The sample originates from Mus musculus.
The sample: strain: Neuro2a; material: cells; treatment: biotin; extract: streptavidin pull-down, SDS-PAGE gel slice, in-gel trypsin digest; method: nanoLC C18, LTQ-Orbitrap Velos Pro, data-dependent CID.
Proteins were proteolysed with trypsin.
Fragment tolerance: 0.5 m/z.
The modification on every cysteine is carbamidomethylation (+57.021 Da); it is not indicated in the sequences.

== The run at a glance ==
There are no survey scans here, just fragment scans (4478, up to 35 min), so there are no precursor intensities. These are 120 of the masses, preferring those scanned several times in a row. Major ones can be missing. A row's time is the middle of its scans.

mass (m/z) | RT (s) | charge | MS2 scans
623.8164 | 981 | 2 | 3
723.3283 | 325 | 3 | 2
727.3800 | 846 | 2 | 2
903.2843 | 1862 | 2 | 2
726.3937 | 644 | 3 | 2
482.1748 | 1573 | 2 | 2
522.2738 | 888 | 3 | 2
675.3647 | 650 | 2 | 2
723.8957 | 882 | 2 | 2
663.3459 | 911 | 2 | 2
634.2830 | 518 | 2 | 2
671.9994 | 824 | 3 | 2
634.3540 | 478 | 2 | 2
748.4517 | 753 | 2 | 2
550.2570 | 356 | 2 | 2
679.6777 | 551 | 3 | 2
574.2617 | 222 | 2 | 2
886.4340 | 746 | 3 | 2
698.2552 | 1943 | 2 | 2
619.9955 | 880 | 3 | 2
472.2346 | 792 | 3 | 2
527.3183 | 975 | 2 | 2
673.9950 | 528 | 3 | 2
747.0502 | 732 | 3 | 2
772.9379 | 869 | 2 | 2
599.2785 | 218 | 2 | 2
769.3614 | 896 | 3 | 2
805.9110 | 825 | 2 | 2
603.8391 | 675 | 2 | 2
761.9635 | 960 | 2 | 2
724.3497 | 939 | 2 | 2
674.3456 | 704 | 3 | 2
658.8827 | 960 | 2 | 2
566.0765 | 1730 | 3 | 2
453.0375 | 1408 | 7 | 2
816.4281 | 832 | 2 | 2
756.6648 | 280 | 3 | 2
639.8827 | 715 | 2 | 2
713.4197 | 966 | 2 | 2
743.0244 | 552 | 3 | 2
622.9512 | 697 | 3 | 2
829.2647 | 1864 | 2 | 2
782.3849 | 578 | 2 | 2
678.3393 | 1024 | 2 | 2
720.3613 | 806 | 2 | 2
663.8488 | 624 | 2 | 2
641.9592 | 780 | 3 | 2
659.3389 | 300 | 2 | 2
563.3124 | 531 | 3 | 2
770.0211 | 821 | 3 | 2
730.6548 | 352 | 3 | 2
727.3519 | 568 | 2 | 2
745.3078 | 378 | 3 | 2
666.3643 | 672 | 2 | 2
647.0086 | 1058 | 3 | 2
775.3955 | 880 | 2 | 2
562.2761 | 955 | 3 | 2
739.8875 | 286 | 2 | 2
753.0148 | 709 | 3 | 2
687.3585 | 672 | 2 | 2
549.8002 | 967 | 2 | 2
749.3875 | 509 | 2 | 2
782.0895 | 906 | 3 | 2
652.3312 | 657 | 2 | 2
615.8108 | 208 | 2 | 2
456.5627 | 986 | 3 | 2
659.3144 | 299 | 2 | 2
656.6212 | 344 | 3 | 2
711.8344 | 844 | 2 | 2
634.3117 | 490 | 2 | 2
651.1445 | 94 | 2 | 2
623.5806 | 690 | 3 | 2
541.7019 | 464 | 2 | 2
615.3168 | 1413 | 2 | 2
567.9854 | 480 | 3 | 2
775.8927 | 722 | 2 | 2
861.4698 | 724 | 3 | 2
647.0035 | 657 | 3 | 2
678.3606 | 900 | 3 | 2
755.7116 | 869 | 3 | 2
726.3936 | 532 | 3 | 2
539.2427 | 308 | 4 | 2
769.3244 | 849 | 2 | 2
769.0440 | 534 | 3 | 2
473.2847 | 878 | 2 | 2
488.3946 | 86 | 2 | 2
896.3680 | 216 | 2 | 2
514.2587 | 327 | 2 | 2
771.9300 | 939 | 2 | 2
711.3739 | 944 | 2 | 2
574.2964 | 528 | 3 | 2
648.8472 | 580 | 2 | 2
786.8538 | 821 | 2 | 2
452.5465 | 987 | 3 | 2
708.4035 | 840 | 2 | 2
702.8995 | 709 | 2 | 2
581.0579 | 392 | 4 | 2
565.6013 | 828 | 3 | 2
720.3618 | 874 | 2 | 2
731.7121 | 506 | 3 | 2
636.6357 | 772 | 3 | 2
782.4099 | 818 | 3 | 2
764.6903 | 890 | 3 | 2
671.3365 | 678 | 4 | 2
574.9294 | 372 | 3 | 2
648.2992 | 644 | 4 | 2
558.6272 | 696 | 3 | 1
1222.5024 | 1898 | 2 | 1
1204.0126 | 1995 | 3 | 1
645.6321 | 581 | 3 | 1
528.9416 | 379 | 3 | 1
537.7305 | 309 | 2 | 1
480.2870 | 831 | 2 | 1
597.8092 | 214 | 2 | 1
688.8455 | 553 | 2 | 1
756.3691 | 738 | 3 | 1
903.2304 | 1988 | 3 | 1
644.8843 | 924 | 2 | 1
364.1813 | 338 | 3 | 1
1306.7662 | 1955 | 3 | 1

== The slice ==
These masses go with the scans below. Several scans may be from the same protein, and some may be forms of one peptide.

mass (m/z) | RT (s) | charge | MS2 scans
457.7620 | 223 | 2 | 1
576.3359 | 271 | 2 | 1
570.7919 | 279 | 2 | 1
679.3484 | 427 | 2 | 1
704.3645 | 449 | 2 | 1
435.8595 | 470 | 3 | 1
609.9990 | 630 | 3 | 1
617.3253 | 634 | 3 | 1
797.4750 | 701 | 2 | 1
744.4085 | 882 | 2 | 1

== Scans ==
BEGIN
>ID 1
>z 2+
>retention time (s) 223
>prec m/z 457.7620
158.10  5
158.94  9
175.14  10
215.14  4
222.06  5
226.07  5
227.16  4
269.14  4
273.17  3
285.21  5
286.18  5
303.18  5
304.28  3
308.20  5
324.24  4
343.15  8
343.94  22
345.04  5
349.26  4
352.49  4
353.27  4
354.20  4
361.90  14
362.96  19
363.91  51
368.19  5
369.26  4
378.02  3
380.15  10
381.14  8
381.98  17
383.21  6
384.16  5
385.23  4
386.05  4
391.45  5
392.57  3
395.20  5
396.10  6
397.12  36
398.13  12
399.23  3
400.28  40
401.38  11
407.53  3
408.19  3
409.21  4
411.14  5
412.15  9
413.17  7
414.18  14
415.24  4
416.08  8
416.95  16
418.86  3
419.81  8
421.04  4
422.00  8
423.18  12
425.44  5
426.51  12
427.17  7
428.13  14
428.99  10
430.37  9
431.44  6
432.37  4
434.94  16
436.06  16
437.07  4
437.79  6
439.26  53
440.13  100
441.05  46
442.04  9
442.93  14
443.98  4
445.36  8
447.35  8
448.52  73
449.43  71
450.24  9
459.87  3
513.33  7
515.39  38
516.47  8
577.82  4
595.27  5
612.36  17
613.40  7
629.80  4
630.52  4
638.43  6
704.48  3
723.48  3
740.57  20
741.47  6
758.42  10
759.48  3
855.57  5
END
Peptide: RQDLVQR
Confidence: 99%
Protein: Folliculin-interacting protein 1 (Fnip1, Q68FD7)
Ions assigned: precursor-H2O 2+ = 448.52, b3 = 400.28, y4 = 515.39, b6 = 740.57, b5 = 612.36, b3 iso1 = 401.38, y6 = 758.42, y1 = 175.14, y4 iso1 = 516.47, b4 = 513.33, y2 = 303.18, b6-NH3 = 723.48, y6 iso1 = 759.48

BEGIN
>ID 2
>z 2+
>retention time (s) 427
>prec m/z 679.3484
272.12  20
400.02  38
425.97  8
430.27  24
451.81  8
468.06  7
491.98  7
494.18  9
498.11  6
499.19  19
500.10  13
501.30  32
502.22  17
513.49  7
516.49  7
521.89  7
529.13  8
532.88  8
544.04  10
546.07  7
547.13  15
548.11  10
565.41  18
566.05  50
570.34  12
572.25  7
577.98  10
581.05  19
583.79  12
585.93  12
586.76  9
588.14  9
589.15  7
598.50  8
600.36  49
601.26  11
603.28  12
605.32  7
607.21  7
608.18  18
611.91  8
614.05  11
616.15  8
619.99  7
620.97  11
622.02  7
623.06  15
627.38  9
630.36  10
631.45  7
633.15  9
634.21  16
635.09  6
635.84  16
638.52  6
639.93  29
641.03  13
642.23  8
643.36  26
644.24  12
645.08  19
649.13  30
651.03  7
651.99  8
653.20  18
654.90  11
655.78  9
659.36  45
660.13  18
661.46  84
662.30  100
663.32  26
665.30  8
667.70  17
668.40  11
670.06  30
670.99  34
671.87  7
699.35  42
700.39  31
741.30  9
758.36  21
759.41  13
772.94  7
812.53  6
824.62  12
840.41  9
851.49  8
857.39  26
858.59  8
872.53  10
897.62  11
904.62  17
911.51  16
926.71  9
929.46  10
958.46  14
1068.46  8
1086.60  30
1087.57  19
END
Peptide: AAECNIVVTQPR
Confidence: 99%
Protein: ATP-dependent RNA helicase A (Dhx9, O70133)
Ions assigned: y5 = 600.36, b6 = 659.36, y6 = 699.35, y4 = 501.30, y9 = 1086.60, b8 = 857.39, b7 = 758.36, b3 or y2 = 272.12, y9 iso1 = 1087.57, b9 = 958.46, b7 iso1 = 759.41, y5 iso1 = 601.26, y9 2+ = 544.04, b8-NH3 = 840.41, b7-NH3 = 741.30, b8 iso1 = 858.59, b5-NH3 = 529.13, b5 = 546.07, y7 = 812.53

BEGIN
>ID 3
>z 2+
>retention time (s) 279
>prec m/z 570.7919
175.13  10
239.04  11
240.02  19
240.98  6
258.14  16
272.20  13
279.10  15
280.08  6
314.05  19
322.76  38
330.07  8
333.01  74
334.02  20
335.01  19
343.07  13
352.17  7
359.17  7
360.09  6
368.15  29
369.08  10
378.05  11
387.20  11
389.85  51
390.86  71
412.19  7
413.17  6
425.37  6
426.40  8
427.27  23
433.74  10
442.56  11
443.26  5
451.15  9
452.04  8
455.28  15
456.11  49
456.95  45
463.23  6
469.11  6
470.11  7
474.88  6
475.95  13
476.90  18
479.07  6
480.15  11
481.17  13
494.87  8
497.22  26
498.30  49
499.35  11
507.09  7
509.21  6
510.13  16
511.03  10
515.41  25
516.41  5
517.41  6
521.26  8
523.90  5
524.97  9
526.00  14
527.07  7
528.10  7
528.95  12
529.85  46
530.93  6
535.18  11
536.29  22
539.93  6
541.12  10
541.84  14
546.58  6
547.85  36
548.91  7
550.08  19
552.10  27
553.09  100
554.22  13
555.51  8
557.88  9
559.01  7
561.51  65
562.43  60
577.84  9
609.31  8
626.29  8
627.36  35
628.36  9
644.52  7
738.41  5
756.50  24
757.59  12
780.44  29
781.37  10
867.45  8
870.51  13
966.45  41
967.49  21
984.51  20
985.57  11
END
Peptide: [Gln->pyro-Glu]-QQQEEALRR
Confidence: 95%
Protein: GRB10-interacting GYF protein 2 (Gigyf2, Q6Y7W8)
Ions assigned: precursor-H2O 2+ = 561.51, b8 = 966.45, y5 2+ = 322.76, b3 = 368.15, b4 = 497.22, y4 = 515.41, y3-NH3 = 427.27, b8 iso1 = 967.49, b2 = 240.02, y4 2+ = 258.14, b4-NH3 = 480.15, y6 2+ = 387.20, y1 = 175.13, b3 iso1 = 369.08, b5 = 626.29, b5-NH3 = 609.31, y3-H2O = 426.40, y5 = 644.52, b4-H2O = 479.07, y4 iso1 = 516.41

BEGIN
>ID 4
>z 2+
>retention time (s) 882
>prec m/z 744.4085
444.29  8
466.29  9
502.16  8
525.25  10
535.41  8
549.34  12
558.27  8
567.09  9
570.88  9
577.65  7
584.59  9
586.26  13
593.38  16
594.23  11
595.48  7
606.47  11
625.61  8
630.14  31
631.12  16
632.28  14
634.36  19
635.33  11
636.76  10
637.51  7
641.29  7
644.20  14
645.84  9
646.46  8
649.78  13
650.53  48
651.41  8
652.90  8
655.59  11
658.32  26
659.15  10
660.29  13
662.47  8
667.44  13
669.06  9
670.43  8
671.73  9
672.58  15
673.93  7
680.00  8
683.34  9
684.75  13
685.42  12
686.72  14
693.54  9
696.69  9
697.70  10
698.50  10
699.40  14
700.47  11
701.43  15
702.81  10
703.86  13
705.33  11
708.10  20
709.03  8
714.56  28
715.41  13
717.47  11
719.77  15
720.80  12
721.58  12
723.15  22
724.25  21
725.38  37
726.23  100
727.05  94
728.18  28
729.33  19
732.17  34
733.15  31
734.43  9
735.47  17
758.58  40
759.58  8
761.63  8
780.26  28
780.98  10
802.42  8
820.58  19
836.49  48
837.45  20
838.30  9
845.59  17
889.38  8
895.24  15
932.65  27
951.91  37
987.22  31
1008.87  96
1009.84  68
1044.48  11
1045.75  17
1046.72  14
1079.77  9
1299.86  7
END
Peptide: [Gln->pyro-Glu]-QLLAGSVSVTSLSSR
Confidence: 90%
Protein: Uncharacterized protein FLJ45252 homolog (Q6PIU9)
Ions assigned: y6 = 650.53, y8 = 836.49, y8 iso1 = 837.45, b7-H2O = 634.36, precursor-H2O 2+ = 735.47, y5 = 549.34, a6 = 525.25, b5 = 466.29, y4-H2O = 444.29, b6-H2O = 535.41, y14-H2O 2+ = 680.00, y6 iso1 = 651.41

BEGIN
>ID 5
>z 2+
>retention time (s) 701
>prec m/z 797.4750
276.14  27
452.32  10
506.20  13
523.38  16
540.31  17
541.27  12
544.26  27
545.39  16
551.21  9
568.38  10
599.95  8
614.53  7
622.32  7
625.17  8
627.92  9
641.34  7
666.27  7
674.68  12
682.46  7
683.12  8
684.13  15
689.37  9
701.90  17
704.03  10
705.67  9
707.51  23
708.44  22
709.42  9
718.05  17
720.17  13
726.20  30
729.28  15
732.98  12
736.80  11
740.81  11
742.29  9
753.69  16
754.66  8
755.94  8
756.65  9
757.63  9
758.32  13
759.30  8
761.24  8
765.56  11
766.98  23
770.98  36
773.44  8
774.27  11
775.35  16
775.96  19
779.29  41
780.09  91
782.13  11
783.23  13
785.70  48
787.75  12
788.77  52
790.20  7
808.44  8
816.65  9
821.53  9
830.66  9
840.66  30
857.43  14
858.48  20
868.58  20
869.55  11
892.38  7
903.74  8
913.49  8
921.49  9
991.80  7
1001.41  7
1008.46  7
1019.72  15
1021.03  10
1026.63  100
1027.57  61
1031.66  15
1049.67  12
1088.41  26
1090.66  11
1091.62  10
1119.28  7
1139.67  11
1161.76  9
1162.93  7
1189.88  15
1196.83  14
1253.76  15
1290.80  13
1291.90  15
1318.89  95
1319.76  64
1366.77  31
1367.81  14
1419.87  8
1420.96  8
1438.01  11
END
Peptide: ARLGGIPVGVVAVETR
Confidence: 99%
Protein: Acetyl-CoA carboxylase 1 (Acaca, Q5SWU9)
Ions assigned: y10 = 1026.63, b14 = 1318.89, b14 iso1 = 1319.76, y10 iso1 = 1027.57, precursor-H2O 2+ = 788.77, y14 = 1366.77, y2 = 276.14, a6 = 540.31, b13 = 1189.88, b11 = 1019.72, y14 2+ = 684.13, y13 = 1253.76, y12 = 1196.83, y14 iso1 = 1367.81, y11 = 1139.67, b12 = 1090.66, b6 = 568.38, b6-NH3 = 551.21, b9 = 821.53, y8 = 830.66, b15 iso1 = 1420.96, b15 = 1419.87, y7 = 773.44, y10-H2O = 1008.46

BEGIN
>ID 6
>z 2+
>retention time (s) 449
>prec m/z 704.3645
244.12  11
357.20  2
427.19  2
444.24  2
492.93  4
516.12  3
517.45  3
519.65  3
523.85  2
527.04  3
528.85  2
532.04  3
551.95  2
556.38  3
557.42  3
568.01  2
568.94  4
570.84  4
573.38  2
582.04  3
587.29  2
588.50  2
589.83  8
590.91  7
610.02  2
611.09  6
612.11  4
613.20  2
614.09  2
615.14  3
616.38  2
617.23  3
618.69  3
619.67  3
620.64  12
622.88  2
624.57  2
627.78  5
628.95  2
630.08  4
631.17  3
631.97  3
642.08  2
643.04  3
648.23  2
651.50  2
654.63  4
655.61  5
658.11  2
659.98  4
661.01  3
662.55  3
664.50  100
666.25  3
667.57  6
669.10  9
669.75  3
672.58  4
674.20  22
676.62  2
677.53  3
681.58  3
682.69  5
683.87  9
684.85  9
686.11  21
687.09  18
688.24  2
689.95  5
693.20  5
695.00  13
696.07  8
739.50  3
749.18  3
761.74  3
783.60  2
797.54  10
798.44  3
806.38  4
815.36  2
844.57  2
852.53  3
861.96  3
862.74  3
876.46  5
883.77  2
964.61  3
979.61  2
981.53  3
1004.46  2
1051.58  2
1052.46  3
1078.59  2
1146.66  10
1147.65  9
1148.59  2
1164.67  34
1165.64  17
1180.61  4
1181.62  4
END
Peptide: VQQAELHTGSLPQ
Confidence: 99%
Protein: Acetyl-CoA carboxylase 1 (Acaca, Q5SWU9)
Ions assigned: b11 = 1164.67, b11 iso1 = 1165.64, y2 = 244.12, b11-H2O = 1146.66, b6 = 669.10, b7 = 806.38, y11 = 1180.61, b5 = 556.38, y8 = 852.53, y10 = 1052.46, y9 = 981.53, y7 = 739.50, b10 = 1051.58, y3 = 357.20, y4 = 444.24

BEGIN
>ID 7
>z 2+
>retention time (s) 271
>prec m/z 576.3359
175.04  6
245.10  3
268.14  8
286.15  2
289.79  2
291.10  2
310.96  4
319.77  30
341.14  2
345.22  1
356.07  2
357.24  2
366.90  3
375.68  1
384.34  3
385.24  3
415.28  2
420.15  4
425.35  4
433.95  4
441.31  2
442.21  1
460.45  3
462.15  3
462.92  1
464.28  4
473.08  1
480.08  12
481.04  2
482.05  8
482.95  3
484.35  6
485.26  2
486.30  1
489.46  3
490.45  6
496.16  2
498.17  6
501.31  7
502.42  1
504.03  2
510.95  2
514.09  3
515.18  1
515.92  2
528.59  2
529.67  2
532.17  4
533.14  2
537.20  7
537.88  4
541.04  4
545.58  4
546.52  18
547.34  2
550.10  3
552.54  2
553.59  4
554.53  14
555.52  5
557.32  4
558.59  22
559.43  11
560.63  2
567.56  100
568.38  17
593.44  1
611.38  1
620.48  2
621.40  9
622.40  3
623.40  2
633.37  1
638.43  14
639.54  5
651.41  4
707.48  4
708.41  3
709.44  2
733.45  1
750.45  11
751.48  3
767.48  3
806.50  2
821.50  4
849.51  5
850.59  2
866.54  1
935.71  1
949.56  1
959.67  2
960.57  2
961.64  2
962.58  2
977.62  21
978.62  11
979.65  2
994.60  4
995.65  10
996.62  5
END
Peptide: ATLVEHGIRR
Confidence: 99%
Protein: Acetyl-CoA carboxylase 1 (Acaca, Q5SWU9)
Ions assigned: precursor-H2O 2+ = 567.56, y5 2+ = 319.77, b9 = 977.62, y5 = 638.43, b9 iso1 = 978.62, y6-NH3 = 750.45, y5-NH3 = 621.40, b3-H2O = 268.14, y4 = 501.31, y1 = 175.04, y4-NH3 = 484.35, y7-NH3 = 849.51, y5 iso1 = 639.54, b6 = 651.41, b8 = 821.50, y6-NH3 iso1 = 751.48, y5-NH3 iso1 = 622.40, y6 = 767.48, b4 = 385.24, y4-NH3 iso1 = 485.26, a4 = 357.24, y8-NH3 = 962.58, y7-NH3 iso1 = 850.59, b3 = 286.15, b9-H2O = 959.67, y4 iso1 = 502.42

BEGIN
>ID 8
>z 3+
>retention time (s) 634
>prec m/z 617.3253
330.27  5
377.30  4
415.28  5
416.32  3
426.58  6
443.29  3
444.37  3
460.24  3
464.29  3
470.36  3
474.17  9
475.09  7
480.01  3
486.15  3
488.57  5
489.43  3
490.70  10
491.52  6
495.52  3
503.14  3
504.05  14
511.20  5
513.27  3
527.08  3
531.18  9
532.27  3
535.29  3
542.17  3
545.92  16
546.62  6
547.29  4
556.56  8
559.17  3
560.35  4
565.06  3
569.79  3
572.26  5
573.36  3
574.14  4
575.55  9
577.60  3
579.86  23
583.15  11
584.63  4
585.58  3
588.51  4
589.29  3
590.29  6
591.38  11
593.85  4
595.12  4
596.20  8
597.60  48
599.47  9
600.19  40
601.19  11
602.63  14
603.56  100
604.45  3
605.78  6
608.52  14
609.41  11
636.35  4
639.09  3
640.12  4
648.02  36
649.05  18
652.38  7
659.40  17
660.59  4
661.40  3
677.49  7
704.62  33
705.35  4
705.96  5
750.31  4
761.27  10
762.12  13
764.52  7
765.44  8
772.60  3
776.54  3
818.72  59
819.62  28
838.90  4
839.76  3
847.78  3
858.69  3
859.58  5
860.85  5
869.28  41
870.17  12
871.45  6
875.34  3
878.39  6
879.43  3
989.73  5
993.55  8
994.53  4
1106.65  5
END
Peptide: ITDIIGKEEGLGAENLR with a sodium ion in place of a proton (+21.982 Da); the site is not settled
Confidence: 90%
Protein: Acetyl-CoA carboxylase 1 (Acaca, Q5SWU9)
Ions assigned: y15 2+ = 818.72, y16 2+ = 869.28, y12 2+ = 648.02, y13 2+ = 704.62, y16 3+ = 579.86, y6 = 659.40, y14 2+ = 761.27, y4 = 531.18, y4 iso1 = 532.27, b4 = 443.29, y7 = 772.60

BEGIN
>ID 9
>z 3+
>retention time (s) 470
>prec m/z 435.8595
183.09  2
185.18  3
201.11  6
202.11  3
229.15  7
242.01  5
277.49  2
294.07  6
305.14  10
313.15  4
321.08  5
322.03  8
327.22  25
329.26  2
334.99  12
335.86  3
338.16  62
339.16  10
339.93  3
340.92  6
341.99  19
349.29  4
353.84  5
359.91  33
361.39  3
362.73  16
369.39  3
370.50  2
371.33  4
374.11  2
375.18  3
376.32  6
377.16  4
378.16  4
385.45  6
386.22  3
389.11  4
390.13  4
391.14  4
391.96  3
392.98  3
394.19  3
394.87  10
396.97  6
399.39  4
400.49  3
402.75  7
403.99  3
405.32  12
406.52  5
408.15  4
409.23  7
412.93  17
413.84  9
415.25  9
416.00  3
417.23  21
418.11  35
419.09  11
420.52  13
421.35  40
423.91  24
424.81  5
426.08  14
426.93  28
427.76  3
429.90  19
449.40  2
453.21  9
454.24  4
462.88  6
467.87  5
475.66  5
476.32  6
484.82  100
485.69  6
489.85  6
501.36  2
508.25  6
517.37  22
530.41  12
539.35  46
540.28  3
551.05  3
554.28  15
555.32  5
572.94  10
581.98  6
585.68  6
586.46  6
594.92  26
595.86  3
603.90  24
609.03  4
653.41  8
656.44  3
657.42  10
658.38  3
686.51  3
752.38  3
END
Peptide: no reliable match

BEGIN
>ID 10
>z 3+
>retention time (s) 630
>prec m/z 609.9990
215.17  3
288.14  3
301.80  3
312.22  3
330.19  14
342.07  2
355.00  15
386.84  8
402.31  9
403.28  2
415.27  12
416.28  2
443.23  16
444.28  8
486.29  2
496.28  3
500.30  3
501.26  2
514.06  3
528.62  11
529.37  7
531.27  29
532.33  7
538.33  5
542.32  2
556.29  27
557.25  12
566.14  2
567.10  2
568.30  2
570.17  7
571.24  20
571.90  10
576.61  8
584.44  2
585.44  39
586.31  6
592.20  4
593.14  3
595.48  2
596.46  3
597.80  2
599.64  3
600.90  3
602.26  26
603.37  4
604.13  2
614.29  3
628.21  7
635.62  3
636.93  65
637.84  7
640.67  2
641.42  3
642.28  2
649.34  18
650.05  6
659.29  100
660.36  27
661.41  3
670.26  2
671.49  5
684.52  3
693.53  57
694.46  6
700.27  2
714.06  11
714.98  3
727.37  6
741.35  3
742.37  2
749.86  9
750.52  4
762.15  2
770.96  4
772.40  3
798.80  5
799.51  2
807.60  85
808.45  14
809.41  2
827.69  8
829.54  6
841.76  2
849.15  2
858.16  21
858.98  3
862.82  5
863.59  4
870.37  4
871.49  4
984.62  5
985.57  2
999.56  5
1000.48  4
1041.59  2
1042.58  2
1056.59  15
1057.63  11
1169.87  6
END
Compared with scan 8, the neutral mass is about 21.98 Da lighter. Recurring here: scan 8's b4, y4, y6 and y7. Shifted by that mass, divided by the ion's charge: that scan's y12 2+ to 636.93, y13 2+ to 693.53, y14 2+ to 749.86, y15 2+ to 807.60, y16 2+ to 858.16.
Peptide: ITDIIGKEEGLGAENLR
Confidence: 99%
Protein: Acetyl-CoA carboxylase 1 (Acaca, Q5SWU9)
Ions assigned: y6 = 659.29, y15 2+ = 807.60, y12 2+ = 636.93, y13 2+ = 693.53, b11 2+ = 585.44, y4 = 531.27, y6 iso1 = 660.36, b5 = 556.29, y5 = 602.26, y16 2+ = 858.16, b13 2+ = 649.34, b4 = 443.23, b10 = 1056.59, b3 = 330.19, y8 2+ or a4 = 415.27, b5 iso1 = 557.25, b14 2+ = 714.06, b10 2+ = 528.62, b10 iso1 = 1057.63, y3 = 402.31, y14 2+ = 749.86, y4 iso1 = 532.33, y8 = 829.54, b9 = 999.56, b5-H2O = 538.33, b15 2+ = 770.96, y5 iso1 = 603.37, b8 = 870.37, b2 = 215.17, y7 = 772.40, y2 = 288.14, y3 iso1 = 403.28

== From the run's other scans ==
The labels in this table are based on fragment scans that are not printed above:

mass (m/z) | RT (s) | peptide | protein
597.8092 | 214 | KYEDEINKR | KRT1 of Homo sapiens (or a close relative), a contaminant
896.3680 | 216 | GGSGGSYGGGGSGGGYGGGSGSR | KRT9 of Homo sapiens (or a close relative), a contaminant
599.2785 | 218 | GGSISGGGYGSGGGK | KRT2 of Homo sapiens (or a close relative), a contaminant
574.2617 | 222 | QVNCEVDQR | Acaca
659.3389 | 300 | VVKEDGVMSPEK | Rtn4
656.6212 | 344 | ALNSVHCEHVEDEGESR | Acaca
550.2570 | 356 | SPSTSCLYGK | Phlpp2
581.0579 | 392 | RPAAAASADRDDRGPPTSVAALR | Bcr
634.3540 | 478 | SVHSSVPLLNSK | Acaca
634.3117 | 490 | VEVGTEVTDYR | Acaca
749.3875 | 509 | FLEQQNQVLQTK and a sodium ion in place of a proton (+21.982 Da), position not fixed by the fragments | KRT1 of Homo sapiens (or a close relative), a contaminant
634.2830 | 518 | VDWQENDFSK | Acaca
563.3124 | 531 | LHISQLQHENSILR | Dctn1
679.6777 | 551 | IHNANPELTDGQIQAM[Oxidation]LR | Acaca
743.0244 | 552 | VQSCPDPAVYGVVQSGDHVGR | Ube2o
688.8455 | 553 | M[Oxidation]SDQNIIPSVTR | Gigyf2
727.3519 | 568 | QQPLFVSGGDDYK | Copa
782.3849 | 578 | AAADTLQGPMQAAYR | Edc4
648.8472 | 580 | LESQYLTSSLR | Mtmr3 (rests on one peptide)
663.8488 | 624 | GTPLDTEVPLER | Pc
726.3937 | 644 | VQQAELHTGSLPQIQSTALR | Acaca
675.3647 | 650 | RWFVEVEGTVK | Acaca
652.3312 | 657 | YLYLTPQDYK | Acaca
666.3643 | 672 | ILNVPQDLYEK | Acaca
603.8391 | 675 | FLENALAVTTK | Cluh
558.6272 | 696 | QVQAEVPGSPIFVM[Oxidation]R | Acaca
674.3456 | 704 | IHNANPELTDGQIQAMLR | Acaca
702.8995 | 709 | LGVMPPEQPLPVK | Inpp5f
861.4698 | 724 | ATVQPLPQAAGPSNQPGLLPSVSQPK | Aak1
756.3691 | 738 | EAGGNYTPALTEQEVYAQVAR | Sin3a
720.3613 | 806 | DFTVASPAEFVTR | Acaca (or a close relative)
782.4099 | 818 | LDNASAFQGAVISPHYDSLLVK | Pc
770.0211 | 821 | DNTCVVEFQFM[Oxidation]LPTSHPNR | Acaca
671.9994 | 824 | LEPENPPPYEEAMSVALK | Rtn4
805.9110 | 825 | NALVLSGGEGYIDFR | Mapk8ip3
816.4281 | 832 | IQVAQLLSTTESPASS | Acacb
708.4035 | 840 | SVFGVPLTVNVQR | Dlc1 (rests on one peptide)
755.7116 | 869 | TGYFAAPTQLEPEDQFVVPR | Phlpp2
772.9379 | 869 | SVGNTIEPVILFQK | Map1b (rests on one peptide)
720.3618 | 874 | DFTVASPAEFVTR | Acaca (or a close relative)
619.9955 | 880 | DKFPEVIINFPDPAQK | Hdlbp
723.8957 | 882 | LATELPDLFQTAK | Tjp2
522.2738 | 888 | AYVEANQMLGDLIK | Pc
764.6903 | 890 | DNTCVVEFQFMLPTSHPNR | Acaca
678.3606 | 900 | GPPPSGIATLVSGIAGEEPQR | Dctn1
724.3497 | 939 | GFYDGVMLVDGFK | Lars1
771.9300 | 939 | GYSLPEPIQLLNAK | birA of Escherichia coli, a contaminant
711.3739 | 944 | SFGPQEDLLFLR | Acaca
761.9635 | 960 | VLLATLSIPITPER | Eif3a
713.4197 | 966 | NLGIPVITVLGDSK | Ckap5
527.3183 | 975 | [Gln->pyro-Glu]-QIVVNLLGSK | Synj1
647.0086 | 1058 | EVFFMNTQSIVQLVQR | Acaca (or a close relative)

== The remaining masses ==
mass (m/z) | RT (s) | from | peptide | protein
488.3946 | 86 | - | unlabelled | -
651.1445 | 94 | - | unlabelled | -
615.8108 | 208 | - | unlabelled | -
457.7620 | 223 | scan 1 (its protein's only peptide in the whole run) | RQDLVQR | Fnip1 (rests on one peptide)
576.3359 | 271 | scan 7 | ATLVEHGIRR | Acaca
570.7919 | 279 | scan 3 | [Gln->pyro-Glu]-QQQEEALRR | Gigyf2
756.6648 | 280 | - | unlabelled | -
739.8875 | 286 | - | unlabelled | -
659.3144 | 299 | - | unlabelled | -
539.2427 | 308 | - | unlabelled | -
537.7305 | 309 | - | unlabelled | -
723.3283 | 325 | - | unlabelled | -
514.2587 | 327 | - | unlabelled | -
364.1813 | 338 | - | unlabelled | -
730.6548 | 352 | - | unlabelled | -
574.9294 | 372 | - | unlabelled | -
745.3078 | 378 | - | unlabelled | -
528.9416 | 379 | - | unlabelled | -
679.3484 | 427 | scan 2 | AAECNIVVTQPR | Dhx9
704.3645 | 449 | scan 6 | VQQAELHTGSLPQ | Acaca
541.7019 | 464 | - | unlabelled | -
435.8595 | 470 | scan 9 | unlabelled | -
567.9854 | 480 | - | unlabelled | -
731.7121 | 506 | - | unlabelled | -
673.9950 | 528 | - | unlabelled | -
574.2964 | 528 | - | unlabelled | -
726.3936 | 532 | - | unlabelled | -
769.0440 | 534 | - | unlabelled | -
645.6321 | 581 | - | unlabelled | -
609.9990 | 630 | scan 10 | ITDIIGKEEGLGAENLR | Acaca
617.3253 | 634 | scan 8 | ITDIIGKEEGLGAENLR + a sodium ion in place of a proton (+21.982 Da) (site open) | Acaca
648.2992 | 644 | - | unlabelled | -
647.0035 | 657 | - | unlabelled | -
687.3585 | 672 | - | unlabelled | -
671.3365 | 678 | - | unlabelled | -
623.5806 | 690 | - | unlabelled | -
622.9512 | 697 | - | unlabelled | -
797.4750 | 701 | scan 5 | ARLGGIPVGVVAVETR | Acaca
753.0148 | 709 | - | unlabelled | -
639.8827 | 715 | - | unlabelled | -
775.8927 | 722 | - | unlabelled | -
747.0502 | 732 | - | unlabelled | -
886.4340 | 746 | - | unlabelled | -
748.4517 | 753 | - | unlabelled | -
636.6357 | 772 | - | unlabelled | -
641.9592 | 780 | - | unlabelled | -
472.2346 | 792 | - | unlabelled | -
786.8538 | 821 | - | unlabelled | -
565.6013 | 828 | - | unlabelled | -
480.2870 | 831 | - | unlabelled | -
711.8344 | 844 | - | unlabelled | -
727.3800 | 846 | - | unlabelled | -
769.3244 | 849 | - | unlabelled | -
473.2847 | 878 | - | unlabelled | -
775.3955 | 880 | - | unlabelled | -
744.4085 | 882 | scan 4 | [Gln->pyro-Glu]-QLLAGSVSVTSLSSR | Uncharacterized protein FLJ45252 homolog (Q6PIU9)
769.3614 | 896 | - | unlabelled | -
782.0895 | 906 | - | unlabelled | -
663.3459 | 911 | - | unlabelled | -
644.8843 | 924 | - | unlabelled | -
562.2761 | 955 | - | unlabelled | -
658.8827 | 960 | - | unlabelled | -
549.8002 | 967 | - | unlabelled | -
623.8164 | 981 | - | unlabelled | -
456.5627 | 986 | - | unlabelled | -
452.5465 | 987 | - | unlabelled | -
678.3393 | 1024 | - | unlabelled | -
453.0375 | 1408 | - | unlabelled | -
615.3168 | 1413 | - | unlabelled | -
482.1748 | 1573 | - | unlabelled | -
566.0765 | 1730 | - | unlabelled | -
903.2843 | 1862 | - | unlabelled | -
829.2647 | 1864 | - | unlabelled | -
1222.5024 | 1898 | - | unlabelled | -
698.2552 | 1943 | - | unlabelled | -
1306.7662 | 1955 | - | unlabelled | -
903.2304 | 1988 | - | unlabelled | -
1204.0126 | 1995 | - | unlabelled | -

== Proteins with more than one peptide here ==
- Scans 5, 6, 7, 8 and 10: 4 peptides of Acetyl-CoA carboxylase 1 (Acaca, Q5SWU9). These scans cover residues 825-837, 1316-1325, 1781-1797 and 1975-1990 of its 2345 residues.